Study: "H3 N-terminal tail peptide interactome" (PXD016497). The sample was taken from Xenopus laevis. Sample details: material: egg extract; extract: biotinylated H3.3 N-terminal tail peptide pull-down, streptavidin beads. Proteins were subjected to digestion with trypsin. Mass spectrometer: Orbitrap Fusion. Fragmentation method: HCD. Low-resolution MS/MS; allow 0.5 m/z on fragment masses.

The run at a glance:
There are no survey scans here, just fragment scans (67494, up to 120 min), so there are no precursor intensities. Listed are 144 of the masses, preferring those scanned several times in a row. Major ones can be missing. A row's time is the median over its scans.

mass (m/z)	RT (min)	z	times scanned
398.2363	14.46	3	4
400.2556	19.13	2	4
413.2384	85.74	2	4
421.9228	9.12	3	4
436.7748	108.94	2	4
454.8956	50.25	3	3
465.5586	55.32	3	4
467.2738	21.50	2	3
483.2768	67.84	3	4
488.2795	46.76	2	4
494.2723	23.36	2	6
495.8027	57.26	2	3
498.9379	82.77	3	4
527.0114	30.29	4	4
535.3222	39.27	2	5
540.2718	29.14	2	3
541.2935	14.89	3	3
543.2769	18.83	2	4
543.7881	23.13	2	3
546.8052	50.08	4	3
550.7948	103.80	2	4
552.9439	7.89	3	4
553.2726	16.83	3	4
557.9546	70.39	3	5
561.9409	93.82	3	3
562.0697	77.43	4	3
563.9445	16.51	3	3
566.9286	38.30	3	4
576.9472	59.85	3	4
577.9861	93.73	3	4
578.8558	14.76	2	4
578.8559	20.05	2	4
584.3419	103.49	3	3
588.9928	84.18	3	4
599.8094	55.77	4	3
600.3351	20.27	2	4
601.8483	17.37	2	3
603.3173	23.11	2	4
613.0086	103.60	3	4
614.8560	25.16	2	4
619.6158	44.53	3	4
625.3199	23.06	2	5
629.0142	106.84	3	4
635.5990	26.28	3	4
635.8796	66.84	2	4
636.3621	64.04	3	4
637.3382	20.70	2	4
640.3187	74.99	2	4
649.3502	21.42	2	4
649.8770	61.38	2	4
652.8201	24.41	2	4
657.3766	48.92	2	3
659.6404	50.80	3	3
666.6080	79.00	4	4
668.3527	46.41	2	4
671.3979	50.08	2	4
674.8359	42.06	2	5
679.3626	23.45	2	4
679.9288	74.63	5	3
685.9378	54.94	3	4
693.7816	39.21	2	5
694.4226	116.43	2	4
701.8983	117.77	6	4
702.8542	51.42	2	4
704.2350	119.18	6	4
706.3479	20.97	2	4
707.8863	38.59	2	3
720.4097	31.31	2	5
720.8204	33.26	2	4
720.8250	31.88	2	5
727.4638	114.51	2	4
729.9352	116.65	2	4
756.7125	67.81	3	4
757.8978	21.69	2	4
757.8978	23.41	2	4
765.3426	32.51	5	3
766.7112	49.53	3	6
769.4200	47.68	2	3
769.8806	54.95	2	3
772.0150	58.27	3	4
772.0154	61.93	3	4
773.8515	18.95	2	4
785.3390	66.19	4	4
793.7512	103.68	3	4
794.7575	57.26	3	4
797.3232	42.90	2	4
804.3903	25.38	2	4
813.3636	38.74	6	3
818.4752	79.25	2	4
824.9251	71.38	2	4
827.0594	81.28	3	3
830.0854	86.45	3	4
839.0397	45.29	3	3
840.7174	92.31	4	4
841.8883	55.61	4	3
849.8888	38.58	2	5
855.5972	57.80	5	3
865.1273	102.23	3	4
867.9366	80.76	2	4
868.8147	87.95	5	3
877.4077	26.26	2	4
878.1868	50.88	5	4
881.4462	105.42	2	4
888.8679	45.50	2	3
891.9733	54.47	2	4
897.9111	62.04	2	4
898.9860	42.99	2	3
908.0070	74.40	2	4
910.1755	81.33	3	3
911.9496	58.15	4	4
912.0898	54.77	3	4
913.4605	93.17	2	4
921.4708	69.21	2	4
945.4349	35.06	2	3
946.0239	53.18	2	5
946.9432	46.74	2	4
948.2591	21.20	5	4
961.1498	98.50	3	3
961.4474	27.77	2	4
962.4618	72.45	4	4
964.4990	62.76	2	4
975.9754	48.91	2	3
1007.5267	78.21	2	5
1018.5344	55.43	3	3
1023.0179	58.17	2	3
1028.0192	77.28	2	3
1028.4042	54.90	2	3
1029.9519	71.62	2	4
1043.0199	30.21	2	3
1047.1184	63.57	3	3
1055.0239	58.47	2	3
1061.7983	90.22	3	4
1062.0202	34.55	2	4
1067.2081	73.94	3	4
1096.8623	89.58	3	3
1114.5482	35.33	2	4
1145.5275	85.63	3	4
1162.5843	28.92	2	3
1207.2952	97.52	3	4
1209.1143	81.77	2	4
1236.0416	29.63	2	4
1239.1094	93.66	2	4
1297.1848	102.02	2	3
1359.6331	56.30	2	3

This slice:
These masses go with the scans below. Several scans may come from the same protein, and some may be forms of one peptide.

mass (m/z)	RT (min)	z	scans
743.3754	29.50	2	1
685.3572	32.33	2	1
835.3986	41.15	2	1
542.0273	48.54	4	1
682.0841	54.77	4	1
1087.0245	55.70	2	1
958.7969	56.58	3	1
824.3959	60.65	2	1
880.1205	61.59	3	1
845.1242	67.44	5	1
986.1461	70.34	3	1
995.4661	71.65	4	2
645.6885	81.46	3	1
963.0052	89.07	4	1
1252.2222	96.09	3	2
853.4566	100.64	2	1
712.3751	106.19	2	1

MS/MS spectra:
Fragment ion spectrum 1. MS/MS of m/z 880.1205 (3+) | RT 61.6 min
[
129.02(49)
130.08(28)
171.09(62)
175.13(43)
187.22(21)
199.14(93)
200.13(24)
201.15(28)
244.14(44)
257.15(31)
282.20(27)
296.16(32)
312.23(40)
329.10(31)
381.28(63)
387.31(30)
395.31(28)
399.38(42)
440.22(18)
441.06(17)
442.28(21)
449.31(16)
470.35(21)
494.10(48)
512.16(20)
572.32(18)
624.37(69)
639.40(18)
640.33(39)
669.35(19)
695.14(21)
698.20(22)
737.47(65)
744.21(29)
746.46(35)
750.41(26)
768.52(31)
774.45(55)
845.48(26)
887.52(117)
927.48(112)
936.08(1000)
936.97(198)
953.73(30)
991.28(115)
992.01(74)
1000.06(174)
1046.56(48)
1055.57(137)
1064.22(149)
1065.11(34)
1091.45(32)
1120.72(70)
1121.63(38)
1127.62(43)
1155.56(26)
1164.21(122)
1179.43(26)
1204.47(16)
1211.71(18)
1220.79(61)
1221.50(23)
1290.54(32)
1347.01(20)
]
Identified fragments: [(175.13, "y1"), (737.47, "y6"), (774.45, "y14²⁺"), (887.52, "y16²⁺"), (936.08, "y17²⁺"), (1064.22, "y19²⁺"), (1120.72, "y20²⁺"), (1164.21, "y21²⁺"), (1220.79, "y22²⁺"), (199.14, "b2"), (312.23, "b3"), (399.38, "b4"), (768.52, "b7"), (381.28, "b4-H2O"), (750.41, "b7-H2O"), (171.09, "a2"), (991.28, "y18-H2O²⁺ or b19-H2O²⁺"), (1000.06, "y18²⁺ or b19²⁺")]
Suggested sequence: VVLSLQQPPESMSDSSSEPRVPLR
Reliability: 0.99
From: Nuclear pore complex protein Nup98-Nup96 (nup98l.L, A0A8J1MAR3)

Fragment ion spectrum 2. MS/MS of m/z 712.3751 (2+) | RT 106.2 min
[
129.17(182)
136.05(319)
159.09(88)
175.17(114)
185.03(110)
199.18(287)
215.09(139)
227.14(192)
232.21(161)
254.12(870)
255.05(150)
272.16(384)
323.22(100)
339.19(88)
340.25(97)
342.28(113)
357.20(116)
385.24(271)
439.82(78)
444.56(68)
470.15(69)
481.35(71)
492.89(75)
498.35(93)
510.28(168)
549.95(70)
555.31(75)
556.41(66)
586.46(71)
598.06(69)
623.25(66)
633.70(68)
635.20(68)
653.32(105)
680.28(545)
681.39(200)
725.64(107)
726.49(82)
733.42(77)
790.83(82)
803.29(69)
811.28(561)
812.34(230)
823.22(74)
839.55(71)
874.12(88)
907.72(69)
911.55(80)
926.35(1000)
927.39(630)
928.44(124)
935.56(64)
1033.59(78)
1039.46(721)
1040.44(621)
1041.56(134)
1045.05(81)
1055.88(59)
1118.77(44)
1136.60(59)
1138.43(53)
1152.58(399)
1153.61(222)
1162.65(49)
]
Identified fragments: [(175.17, "y1"), (232.21, "y2"), (510.28, "y4"), (623.25, "y5"), (680.28, "y6"), (811.28, "y7"), (926.35, "y8"), (1039.46, "y9"), (1152.58, "y10"), (159.09, "b2"), (272.16, "b3"), (385.24, "b4"), (498.35, "b5"), (215.09, "y2-NH3"), (254.12, "b3-H2O"), (357.20, "a4"), (1033.59, "a10"), (681.39, "y6 13C"), (812.34, "y7 13C"), (927.39, "y8 13C"), (1153.61, "y10 13C")]
Suggested sequence: GTLLIDMGLFMGR
Reliability: 0.99
From: Nuclear pore complex protein Nup98-Nup96 (nup98l.L, A0A8J1MAR3)

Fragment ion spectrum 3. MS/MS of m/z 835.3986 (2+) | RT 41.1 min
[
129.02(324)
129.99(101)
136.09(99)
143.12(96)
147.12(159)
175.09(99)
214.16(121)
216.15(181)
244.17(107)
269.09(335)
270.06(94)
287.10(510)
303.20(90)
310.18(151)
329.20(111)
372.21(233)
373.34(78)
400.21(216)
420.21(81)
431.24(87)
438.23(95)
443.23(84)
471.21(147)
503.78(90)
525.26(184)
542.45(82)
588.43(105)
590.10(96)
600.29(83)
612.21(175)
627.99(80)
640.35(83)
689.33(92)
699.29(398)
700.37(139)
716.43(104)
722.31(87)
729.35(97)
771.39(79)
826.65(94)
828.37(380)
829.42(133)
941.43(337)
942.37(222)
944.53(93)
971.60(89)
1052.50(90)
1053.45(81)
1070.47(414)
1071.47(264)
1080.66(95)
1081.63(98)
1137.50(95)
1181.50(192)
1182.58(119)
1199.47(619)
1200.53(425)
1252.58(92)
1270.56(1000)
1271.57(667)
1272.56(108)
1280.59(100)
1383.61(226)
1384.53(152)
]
Identified fragments: [(147.12, "y1"), (310.18, "y2"), (438.23, "y3"), (525.26, "y4"), (612.21, "y5"), (699.29, "y6"), (828.37, "y7"), (941.43, "y8"), (1070.47, "y9"), (1199.47, "y10"), (1270.56, "y11"), (1383.61, "y12"), (287.10, "b3"), (400.21, "b4"), (471.21, "b5"), (600.29, "b6"), (729.35, "b7"), (129.02, "y1-H2O"), (420.21, "y3-H2O"), (1052.50, "y9-H2O"), (1181.50, "y10-H2O"), (1252.58, "y11-H2O"), (269.09, "b3-H2O"), (372.21, "a4"), (443.23, "a5"), (826.65, "precursor-H2O²⁺"), (136.09, "immonium Y"), (700.37, "y6 13C"), (829.42, "y7 13C"), (942.37, "y8 13C"), (1071.47, "y9 13C"), (1182.58, "y10-H2O 13C"), (1200.53, "y10 13C"), (1271.57, "y11 13C"), (1384.53, "y12 13C")]
Suggested sequence: ASQIAEEIESSSQYK
Reliability: 0.99
From: Ataxin-2 isoform X1 (atxn2.S, A0A8J0UAB1)

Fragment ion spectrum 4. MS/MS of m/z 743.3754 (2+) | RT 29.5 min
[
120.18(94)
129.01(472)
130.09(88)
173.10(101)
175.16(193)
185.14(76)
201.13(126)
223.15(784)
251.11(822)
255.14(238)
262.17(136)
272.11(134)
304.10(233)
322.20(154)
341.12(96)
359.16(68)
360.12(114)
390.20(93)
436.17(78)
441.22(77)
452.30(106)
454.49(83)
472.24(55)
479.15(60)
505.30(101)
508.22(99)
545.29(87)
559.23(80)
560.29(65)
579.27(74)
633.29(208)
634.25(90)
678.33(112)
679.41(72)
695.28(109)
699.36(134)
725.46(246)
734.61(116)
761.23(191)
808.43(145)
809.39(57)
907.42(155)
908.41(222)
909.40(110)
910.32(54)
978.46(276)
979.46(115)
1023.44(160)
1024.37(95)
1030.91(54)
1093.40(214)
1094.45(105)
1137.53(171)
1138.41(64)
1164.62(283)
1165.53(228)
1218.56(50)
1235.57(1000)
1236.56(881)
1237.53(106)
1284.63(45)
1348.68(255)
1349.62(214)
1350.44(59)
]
Identified fragments: [(175.16, "y1"), (452.30, "y3"), (695.28, "y5"), (808.43, "y6"), (907.42, "y7"), (454.49, "y7²⁺"), (978.46, "y8"), (1093.40, "y9"), (1164.62, "y10"), (1235.57, "y11"), (1348.68, "y12"), (251.11, "b2"), (322.20, "b3"), (508.22, "b5"), (579.27, "b6"), (678.33, "b7"), (1218.56, "y11-NH3"), (304.10, "b3-H2O"), (223.15, "a2"), (734.61, "precursor-H2O²⁺"), (809.39, "y6 13C"), (979.46, "y8 13C"), (1094.45, "y9 13C"), (1165.53, "y10 13C"), (1236.56, "y11 13C"), (1349.62, "y12 13C")]
Suggested sequence: HLAADAVINENYR
Reliability: 0.99
From: Nuclear pore complex protein Nup98-Nup96 (nup98l.L, A0A8J1MAR3)

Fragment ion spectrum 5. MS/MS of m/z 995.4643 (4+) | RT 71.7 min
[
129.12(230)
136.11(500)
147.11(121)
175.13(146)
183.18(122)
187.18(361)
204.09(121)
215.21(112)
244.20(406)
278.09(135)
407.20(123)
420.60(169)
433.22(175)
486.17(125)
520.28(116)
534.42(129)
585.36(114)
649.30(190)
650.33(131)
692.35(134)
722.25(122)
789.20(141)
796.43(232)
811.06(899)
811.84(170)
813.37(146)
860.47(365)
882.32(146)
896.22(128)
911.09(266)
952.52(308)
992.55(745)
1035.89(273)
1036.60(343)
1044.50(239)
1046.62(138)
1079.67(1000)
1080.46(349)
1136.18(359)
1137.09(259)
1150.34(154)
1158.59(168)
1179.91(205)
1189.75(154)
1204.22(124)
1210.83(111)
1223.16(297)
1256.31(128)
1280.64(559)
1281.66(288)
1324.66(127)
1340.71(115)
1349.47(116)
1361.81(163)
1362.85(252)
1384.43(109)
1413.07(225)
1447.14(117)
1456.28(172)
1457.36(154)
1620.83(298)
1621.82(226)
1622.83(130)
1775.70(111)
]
Identified fragments: [(175.13, "y1"), (1620.83, "y13"), (811.06, "y13²⁺"), (860.47, "y14²⁺"), (911.09, "y15²⁺"), (992.55, "y16²⁺"), (1035.89, "y17²⁺"), (1079.67, "y18²⁺"), (1136.18, "y19²⁺"), (1223.16, "y21²⁺"), (1280.64, "y22²⁺"), (1413.07, "y24²⁺"), (1456.28, "y25²⁺"), (278.09, "b2"), (407.20, "b3"), (813.37, "b6"), (1349.47, "b24²⁺"), (796.43, "b6-NH3"), (952.52, "b8-NH3"), (1340.71, "b24-H2O²⁺"), (1179.91, "y20²⁺ or b21²⁺"), (136.11, "immonium Y")]
Suggested sequence: YNEENYGVVSTYDSSLSSYTVPLEKDNSEEYLKR
Reliability: 0.99
From: Ataxin-2 isoform X1 (atxn2.S, A0A8J0UAB1)

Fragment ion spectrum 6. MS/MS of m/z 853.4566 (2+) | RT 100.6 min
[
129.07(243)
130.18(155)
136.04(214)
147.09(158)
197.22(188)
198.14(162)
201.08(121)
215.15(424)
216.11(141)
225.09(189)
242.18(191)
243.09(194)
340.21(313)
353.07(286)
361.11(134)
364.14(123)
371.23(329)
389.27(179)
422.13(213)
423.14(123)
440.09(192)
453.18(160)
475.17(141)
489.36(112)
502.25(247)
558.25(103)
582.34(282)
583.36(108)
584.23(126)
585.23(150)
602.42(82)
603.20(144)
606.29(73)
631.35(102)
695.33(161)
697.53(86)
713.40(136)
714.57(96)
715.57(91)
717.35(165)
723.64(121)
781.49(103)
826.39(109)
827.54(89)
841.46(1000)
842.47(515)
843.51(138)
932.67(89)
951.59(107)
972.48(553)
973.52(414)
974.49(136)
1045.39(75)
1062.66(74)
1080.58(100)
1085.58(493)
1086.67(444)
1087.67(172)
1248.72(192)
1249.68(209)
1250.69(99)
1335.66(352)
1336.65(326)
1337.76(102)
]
Identified fragments: [(147.09, "y1"), (389.27, "y3"), (502.25, "y4"), (631.35, "y5"), (841.46, "y7"), (972.48, "y8"), (1085.58, "y9"), (1248.72, "y10"), (1335.66, "y11"), (243.09, "b2"), (371.23, "b3"), (129.07, "y1-H2O"), (242.18, "y2-H2O"), (225.09, "b2-H2O"), (353.07, "b3-H2O"), (440.09, "b4-H2O"), (603.20, "b5-H2O"), (717.35, "b6-NH3"), (215.15, "a2"), (136.04, "immonium Y"), (842.47, "y7 13C"), (973.52, "y8 13C"), (1336.65, "y11 13C")]
Suggested sequence: ELQSYLMPLEIELK
Reliability: 0.99
From: Nuclear pore complex protein Nup98-Nup96 (nup98l.L, A0A8J1MAR3)

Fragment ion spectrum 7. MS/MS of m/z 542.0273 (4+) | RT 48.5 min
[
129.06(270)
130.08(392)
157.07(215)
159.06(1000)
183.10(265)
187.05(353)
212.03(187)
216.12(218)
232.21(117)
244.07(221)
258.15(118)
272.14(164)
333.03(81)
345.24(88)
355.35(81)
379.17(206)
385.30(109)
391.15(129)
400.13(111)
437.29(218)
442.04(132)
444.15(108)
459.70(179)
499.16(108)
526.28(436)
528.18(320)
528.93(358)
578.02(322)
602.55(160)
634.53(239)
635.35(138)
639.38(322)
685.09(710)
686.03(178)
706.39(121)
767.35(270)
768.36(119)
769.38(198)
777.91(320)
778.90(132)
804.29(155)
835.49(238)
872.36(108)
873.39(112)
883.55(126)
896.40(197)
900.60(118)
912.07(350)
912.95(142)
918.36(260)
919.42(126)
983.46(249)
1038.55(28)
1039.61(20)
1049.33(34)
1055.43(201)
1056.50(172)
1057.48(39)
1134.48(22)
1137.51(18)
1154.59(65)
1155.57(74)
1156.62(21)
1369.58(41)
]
Identified fragments: [(391.15, "y3"), (804.29, "y7"), (918.36, "y8"), (459.70, "y8²⁺"), (1055.43, "y9"), (528.18, "y9²⁺"), (1154.59, "y10"), (578.02, "y10²⁺"), (634.53, "y11²⁺"), (685.09, "y12²⁺"), (777.91, "y13²⁺"), (883.55, "y15²⁺"), (912.07, "y16²⁺"), (157.07, "b2"), (400.13, "b4"), (767.35, "b14²⁺"), (1038.55, "y9-NH3"), (1137.51, "y10-NH3"), (129.06, "a2"), (159.06, "immonium W"), (919.42, "y8 13C"), (1039.61, "y9-NH3 13C"), (1056.50, "y9 13C")]
Suggested sequence: VGWGPNWTLVHNGDKLSER
Reliability: 0.99
From: Nuclear pore complex protein Nup98-Nup96 (nup98l.L, A0A8J1MAR3)

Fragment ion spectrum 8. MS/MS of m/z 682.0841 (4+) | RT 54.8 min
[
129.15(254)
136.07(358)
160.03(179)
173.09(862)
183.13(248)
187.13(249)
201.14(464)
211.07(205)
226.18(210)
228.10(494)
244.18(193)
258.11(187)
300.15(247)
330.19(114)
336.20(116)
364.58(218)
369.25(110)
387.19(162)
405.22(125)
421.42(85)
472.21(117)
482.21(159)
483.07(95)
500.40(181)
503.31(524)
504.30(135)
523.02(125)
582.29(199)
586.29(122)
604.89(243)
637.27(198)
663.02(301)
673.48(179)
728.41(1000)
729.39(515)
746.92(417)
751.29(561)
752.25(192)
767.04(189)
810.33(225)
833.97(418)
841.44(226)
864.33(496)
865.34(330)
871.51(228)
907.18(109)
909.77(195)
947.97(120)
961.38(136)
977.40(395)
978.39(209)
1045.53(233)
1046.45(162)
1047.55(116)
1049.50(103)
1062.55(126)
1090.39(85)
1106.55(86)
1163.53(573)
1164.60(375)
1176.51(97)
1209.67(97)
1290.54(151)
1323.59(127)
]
Identified fragments: [(503.31, "y5"), (728.41, "y7"), (841.44, "y8"), (421.42, "y8²⁺"), (1045.53, "y10"), (604.89, "y11²⁺"), (1323.59, "y12"), (871.51, "y23³⁺"), (228.10, "b2"), (472.21, "b8²⁺"), (1290.54, "b23²⁺"), (129.15, "y1-H2O"), (201.14, "y2-NH3"), (211.07, "b2-NH3"), (810.33, "b7-H2O"), (136.07, "immonium Y"), (504.30, "y5 13C"), (729.39, "y7 13C"), (1046.45, "y10 13C")]
Suggested sequence: LNAEEDRNMDTIDYGFLPKPTSAK
Reliability: 0.99
From: Nuclear pore complex protein Nup98-Nup96 (nup98l.L, A0A8J1MAR3)

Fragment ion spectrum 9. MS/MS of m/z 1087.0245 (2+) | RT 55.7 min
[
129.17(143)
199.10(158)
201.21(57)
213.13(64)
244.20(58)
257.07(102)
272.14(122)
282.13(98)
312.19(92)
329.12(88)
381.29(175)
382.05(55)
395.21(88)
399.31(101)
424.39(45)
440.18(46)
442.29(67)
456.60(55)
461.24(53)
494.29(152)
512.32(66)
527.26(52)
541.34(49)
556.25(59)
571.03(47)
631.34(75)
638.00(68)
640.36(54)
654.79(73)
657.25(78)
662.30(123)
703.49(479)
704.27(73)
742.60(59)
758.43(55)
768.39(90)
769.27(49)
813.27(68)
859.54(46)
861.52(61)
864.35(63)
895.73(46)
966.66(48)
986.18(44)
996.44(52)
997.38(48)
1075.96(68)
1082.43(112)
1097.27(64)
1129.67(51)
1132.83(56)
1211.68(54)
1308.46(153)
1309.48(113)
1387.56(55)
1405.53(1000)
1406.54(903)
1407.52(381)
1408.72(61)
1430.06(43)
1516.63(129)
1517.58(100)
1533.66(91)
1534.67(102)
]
Against scan 1, the neutral mass is about 465.31 Da lighter. Shared peaks include scan 1's b2, b3, b4 and b7. Shifted by that mass, divided by the ion's charge: that scan's y6 to 272.14 (y2 here), y16²⁺ to 654.79 (y12²⁺ here), y17²⁺ to 703.49 (y13²⁺ here).
Identified fragments: [(272.14, "y2"), (662.30, "y6"), (864.35, "y8"), (1082.43, "y10"), (1308.46, "y12"), (654.79, "y12²⁺"), (1405.53, "y13"), (703.49, "y13²⁺"), (1533.66, "y14"), (199.10, "b2"), (312.19, "b3"), (399.31, "b4"), (512.32, "b5"), (640.36, "b6"), (768.39, "b7"), (1387.56, "y13-H2O"), (1516.63, "y14-NH3"), (381.29, "b4-H2O"), (494.29, "b5-H2O"), (769.27, "b7 13C"), (1309.48, "y12 13C"), (1406.54, "y13 13C"), (1517.58, "y14-NH3 13C"), (1534.67, "y14 13C")]
Suggested sequence: VVLSLQQPPESMSDSSSEPR
Reliability: 0.99
From: Nuclear pore complex protein Nup98-Nup96 (nup98l.L, A0A8J1MAR3)

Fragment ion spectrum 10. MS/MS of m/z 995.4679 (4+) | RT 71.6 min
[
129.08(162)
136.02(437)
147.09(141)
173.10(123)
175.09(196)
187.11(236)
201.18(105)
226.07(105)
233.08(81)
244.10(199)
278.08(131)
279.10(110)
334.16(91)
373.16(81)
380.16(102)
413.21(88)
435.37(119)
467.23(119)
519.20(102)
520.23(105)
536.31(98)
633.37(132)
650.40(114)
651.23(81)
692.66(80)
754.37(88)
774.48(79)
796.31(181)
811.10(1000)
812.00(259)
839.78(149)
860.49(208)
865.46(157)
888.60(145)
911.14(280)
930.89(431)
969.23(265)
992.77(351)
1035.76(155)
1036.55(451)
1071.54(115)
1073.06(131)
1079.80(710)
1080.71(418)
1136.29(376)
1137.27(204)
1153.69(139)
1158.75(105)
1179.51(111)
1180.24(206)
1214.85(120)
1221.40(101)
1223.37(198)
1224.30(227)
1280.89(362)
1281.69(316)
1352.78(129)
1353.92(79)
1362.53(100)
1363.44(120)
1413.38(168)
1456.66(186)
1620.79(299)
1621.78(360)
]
The same precursor as scan 5 and at about the same time. The peaks in common include scan 5's y13²⁺, y14²⁺, y15²⁺, y16²⁺, y19²⁺, y21²⁺, y22²⁺ and y25²⁺.
Identified fragments: [(175.09, "y1"), (1153.69, "y9"), (1620.79, "y13"), (811.10, "y13²⁺"), (860.49, "y14²⁺"), (911.14, "y15²⁺"), (992.77, "y16²⁺"), (1136.29, "y19²⁺"), (1179.51, "y20²⁺"), (1223.37, "y21²⁺"), (1280.89, "y22²⁺"), (1362.53, "y23²⁺"), (1456.66, "y25²⁺"), (278.08, "b2"), (536.31, "b4"), (650.40, "b5"), (969.23, "b8"), (1621.78, "b14"), (1180.24, "b21²⁺"), (519.20, "b4-NH3"), (796.31, "b6-NH3"), (1079.80, "y18²⁺ or b19²⁺"), (136.02, "immonium Y")]
Suggested sequence: YNEENYGVVSTYDSSLSSYTVPLEKDNSEEYLKR
Reliability: 0.99
From: Ataxin-2 isoform X1 (atxn2.S, A0A8J0UAB1)

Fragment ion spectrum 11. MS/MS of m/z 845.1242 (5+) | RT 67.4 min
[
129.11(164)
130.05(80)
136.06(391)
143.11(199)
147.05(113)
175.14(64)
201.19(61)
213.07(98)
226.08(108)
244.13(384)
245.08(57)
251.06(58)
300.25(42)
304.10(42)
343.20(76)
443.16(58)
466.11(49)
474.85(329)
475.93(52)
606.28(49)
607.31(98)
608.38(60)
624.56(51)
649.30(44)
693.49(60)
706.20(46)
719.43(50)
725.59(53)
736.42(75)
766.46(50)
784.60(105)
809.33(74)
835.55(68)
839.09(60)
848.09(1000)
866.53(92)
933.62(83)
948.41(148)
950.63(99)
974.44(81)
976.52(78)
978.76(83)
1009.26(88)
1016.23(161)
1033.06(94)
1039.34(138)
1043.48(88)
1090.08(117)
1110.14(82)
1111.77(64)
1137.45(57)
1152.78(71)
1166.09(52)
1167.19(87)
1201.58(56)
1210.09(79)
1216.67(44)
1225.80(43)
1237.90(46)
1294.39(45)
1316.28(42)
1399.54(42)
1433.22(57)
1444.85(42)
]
Identified fragments: no assignments
Suggested sequence: unknown

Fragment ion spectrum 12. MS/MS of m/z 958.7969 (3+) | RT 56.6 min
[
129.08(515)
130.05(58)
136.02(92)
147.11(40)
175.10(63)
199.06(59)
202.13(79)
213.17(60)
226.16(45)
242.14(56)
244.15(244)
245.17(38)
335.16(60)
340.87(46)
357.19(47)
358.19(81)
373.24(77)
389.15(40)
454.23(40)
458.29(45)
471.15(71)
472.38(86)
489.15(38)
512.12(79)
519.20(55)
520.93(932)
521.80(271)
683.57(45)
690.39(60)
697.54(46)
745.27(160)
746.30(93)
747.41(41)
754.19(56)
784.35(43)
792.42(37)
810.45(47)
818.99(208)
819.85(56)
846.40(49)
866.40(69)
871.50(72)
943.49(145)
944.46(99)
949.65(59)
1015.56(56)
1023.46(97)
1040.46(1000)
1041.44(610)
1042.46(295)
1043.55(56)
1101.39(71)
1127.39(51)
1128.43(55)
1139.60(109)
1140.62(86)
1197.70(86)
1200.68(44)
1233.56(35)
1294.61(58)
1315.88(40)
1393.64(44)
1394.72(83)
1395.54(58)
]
Identified fragments: [(175.10, "y1"), (519.20, "y4"), (373.24, "y6²⁺"), (846.40, "y7"), (943.49, "y8"), (472.38, "y8²⁺"), (1040.46, "y9"), (520.93, "y9²⁺"), (1139.60, "y10"), (202.13, "b2"), (489.15, "b5"), (1294.61, "b12"), (1393.64, "b13"), (697.54, "b13²⁺"), (818.99, "b15²⁺"), (358.19, "b4-H2O"), (471.15, "b5-H2O"), (690.39, "b7-NH3"), (745.27, "y6 or b14-H2O²⁺"), (1023.46, "y9-NH3 or a10"), (944.46, "y8 13C"), (1041.44, "y9 13C"), (1140.62, "y10 13C")]
Suggested sequence: NSSSLFAQESKDVNEVVPPTPETQDR
Reliability: 0.99
From: Nuclear pore complex protein Nup98-Nup96 (nup98l.L, A0A8J1MAR3)

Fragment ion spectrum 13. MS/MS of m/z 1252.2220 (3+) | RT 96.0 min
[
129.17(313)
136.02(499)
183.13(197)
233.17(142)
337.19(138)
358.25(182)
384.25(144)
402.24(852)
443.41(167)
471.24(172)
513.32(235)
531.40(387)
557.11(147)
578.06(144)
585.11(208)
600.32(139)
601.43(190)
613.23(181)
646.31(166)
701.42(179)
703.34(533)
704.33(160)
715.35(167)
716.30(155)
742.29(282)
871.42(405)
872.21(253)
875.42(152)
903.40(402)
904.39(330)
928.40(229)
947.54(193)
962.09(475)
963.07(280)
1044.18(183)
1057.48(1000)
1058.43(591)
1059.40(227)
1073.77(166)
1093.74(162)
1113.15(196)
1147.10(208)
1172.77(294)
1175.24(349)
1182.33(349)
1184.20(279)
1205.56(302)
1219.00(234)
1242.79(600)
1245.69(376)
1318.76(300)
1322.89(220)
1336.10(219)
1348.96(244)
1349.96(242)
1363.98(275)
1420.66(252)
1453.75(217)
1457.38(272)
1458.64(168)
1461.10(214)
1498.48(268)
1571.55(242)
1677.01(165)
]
Identified fragments: [(402.24, "y4"), (531.40, "y5"), (646.31, "y6"), (703.34, "y7"), (903.40, "y9"), (1420.66, "y14"), (1184.20, "y22²⁺"), (1571.55, "y29²⁺"), (613.23, "b5"), (742.29, "b6"), (871.42, "b7"), (928.40, "b8"), (1057.48, "b9"), (578.06, "b10²⁺"), (129.17, "y1-H2O"), (384.25, "y4-H2O"), (513.32, "y5-H2O"), (1175.24, "y22-H2O²⁺"), (1461.10, "b26-H2O²⁺"), (136.02, "immonium Y"), (704.33, "y7 13C"), (1058.43, "b9 13C")]
Suggested sequence: AFQEHEEGEPYACYPLPPYLEDCGISLGDEPSAK
Reliability: 0.90
From: a variant or close relative of Nuclear pore complex protein Nup98-Nup96 (nup98l.L, A0A8J1MAR3)

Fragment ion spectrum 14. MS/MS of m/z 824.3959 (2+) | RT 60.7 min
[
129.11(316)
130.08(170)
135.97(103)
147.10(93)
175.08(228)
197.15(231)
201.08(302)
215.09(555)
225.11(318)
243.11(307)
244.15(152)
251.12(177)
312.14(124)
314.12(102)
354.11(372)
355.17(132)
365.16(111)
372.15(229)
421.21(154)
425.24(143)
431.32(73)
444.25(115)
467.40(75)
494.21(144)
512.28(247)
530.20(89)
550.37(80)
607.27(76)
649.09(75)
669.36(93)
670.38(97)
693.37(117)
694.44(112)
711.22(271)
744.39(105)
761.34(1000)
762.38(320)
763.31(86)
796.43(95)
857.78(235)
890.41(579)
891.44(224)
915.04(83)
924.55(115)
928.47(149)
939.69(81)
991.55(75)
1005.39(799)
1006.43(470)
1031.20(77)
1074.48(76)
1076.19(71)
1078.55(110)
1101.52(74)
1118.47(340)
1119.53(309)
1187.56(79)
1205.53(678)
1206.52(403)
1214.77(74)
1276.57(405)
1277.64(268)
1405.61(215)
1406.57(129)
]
Identified fragments: [(175.08, "y1"), (421.21, "y3"), (550.37, "y4"), (761.34, "y6"), (890.41, "y7"), (1005.39, "y8"), (1118.47, "y9"), (1205.53, "y10"), (1276.57, "y11"), (1405.61, "y12"), (243.11, "b2"), (372.15, "b3"), (530.20, "b5"), (744.39, "y6-NH3"), (494.21, "y8-H2O²⁺"), (1101.52, "y9-NH3"), (1187.56, "y10-H2O"), (225.11, "b2-H2O"), (354.11, "b3-H2O"), (425.24, "b4-H2O"), (512.28, "b5-H2O"), (215.09, "a2"), (762.38, "y6 13C"), (891.44, "y7 13C"), (1006.43, "y8 13C"), (1206.52, "y10 13C"), (1277.64, "y11 13C"), (1406.57, "y12 13C")]
Suggested sequence: ELEASLDEPNEFVR
Reliability: 0.99
From: Nuclear pore complex protein Nup98-Nup96 (nup98l.L, A0A8J1MAR3)

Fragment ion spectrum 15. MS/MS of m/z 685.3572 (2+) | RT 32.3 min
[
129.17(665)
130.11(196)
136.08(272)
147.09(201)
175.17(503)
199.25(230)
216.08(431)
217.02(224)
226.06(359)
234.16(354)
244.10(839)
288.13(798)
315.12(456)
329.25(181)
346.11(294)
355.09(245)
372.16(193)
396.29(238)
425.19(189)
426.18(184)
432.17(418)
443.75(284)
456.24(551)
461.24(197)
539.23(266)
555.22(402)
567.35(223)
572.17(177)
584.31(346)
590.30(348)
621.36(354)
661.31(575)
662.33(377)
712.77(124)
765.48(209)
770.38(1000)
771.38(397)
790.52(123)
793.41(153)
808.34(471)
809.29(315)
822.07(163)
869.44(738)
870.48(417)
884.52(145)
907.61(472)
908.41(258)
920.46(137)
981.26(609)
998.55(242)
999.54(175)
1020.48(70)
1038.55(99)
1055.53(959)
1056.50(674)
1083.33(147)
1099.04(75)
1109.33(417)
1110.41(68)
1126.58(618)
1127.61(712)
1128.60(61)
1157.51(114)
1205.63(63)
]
Identified fragments: [(175.17, "y1"), (456.24, "y4"), (584.31, "y5"), (770.38, "y7"), (869.44, "y8"), (998.55, "y9"), (1055.53, "y10"), (1126.58, "y11"), (244.10, "b2"), (315.12, "b3"), (372.16, "b4"), (567.35, "y5-NH3"), (1038.55, "y10-NH3"), (226.06, "b2-H2O"), (355.09, "b4-NH3"), (216.08, "a2"), (771.38, "y7 13C"), (870.48, "y8 13C"), (999.54, "y9 13C"), (1056.50, "y10 13C")]
Suggested sequence: NEAGEVSVQPLAR
Reliability: 0.99
From: Ataxin-2 isoform X1 (atxn2.S, A0A8J0UAB1)

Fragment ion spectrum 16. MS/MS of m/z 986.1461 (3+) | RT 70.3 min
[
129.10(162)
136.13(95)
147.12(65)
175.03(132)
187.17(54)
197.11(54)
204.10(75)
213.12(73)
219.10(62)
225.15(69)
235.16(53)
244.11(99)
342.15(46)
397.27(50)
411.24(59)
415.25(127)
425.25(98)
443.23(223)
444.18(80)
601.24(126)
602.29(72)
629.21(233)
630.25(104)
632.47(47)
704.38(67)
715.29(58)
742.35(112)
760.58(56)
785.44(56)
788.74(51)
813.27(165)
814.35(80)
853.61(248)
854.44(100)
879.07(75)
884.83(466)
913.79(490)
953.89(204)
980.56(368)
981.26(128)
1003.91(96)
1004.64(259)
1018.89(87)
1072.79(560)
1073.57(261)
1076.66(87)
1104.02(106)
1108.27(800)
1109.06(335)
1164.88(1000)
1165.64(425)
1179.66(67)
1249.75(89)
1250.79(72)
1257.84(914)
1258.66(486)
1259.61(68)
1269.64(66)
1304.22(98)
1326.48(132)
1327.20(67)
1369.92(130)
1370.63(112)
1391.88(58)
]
Identified fragments: [(175.03, "y1"), (411.24, "y7²⁺"), (788.74, "y13²⁺"), (853.61, "y14²⁺"), (953.89, "y16²⁺"), (1003.91, "y17²⁺"), (1072.79, "y18²⁺"), (715.29, "y18³⁺"), (1108.27, "y19²⁺"), (1164.88, "y20²⁺"), (1257.84, "y21²⁺"), (1326.48, "y22²⁺"), (1369.92, "y23²⁺"), (913.79, "y23³⁺"), (219.10, "b2"), (443.23, "b4"), (629.21, "b5"), (742.35, "b6"), (813.27, "b7"), (1018.89, "b17²⁺"), (1327.20, "b23²⁺"), (1391.88, "b24²⁺"), (425.25, "b4-H2O"), (1269.64, "b22-H2O²⁺"), (601.24, "a5"), (785.44, "a7"), (136.13, "immonium Y"), (444.18, "b4 13C"), (630.25, "b5 13C"), (814.35, "b7 13C")]
Suggested sequence: AFSHWLAHTAEERIEEEVSLYGPER
Reliability: 0.99
From: Nuclear pore complex protein Nup98-Nup96 (nup98l.L, A0A8J1MAR3)

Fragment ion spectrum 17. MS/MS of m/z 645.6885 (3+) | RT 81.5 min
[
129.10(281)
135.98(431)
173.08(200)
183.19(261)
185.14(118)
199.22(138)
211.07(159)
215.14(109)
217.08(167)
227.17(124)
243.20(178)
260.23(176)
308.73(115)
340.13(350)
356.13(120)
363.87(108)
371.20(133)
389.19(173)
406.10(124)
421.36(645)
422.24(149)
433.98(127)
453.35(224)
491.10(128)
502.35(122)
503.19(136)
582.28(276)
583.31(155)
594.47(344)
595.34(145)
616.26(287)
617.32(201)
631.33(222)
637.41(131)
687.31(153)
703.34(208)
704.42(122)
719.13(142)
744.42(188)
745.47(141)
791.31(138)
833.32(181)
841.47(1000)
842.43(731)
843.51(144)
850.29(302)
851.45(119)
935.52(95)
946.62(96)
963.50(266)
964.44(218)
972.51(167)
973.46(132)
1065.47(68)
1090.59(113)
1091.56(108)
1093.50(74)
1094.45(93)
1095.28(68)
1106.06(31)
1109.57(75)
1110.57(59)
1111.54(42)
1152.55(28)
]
Relative to scan 6, the neutral mass is about 229.15 Da heavier. Shared peaks include that scan's y3, y4, y5, y7 and y8.
Identified fragments: [(260.23, "y2"), (389.19, "y3"), (502.35, "y4"), (631.33, "y5"), (744.42, "y6"), (841.47, "y7"), (421.36, "y7²⁺"), (972.51, "y8"), (687.31, "b6"), (850.29, "b7"), (963.50, "b8"), (1094.45, "b9"), (129.10, "y1-H2O"), (371.20, "y3-H2O"), (582.28, "b5-H2O"), (135.98, "immonium Y"), (851.45, "b7 13C"), (973.46, "y8 13C"), (1095.28, "b9 13C")]
Suggested sequence: TKELQSYLMPLEIELK
Reliability: 0.99
From: Nuclear pore complex protein Nup98-Nup96 (nup98l.L, A0A8J1MAR3)

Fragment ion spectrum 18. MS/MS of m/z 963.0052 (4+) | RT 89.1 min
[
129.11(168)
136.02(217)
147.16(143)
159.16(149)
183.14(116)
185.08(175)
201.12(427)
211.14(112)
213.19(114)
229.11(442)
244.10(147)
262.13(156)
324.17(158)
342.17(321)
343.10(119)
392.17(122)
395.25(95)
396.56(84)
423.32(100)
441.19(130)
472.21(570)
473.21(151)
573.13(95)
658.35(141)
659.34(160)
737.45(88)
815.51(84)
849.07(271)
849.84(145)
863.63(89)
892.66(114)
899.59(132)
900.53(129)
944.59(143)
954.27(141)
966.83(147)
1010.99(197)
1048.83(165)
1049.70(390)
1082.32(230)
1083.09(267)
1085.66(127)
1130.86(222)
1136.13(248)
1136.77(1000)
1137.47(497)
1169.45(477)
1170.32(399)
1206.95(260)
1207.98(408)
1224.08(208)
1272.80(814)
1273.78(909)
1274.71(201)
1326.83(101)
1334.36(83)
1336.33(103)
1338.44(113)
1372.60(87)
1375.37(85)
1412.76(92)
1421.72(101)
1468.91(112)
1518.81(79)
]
Identified fragments: [(147.16, "y1"), (262.13, "y2"), (472.21, "y4"), (658.35, "y5"), (1224.08, "y22²⁺"), (1272.80, "y23²⁺"), (849.07, "y23³⁺"), (1169.45, "y31³⁺"), (229.11, "b2"), (342.17, "b3"), (441.19, "b4"), (129.11, "y1-H2O"), (244.10, "y2-H2O"), (211.14, "b2-H2O"), (324.17, "b3-H2O"), (423.32, "b4-H2O"), (201.12, "a2"), (136.02, "immonium Y"), (159.16, "immonium W"), (473.21, "y4 13C")]
Suggested sequence: EVIVYVDDQNKPPLGEGLNRPAQVTLDEVWPIDK via the M+2 peak
Reliability: 0.90
From: Nuclear pore complex protein Nup98-Nup96 (nup98l.L, A0A8J1MAR3)

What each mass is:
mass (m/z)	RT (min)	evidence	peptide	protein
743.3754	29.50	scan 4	HLAADAVINENYR	nup98l.L
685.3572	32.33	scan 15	NEAGEVSVQPLAR	atxn2.S
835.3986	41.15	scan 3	ASQIAEEIESSSQYK	atxn2.S
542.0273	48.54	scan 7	VGWGPNWTLVHNGDKLSER	nup98l.L
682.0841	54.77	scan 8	LNAEEDRNMDTIDYGFLPKPTSAK	nup98l.L
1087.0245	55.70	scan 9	VVLSLQQPPESMSDSSSEPR	nup98l.L
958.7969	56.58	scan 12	NSSSLFAQESKDVNEVVPPTPETQDR	nup98l.L
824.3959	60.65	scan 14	ELEASLDEPNEFVR	nup98l.L
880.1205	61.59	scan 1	VVLSLQQPPESMSDSSSEPRVPLR	nup98l.L
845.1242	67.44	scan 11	unknown	-
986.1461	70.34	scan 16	AFSHWLAHTAEERIEEEVSLYGPER	nup98l.L
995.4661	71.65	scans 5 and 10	YNEENYGVVSTYDSSLSSYTVPLEKDNSEEYLKR	atxn2.S
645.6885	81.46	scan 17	TKELQSYLMPLEIELK	nup98l.L
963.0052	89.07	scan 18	EVIVYVDDQNKPPLGEGLNRPAQVTLDEVWPIDK via the M+2 peak	nup98l.L
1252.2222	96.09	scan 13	AFQEHEEGEPYACYPLPPYLEDCGISLGDEPSAK	a variant or close relative of nup98l.L
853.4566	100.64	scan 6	ELQSYLMPLEIELK	nup98l.L
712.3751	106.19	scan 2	GTLLIDMGLFMGR	nup98l.L

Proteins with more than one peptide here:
- Scans 1, 2, 4, 6, 7, 8, 9, 12, 13, 14, 16, 17 and 18: 13 peptides of Nuclear pore complex protein Nup98-Nup96 (nup98l.L, A0A8J1MAR3) or of its close relatives.
- Scans 3, 5, 10 and 15: 3 peptides of Ataxin-2 isoform X1 (atxn2.S, A0A8J0UAB1). These scans cover residues 198-231, 235-249 and 449-461 of its 1085 residues.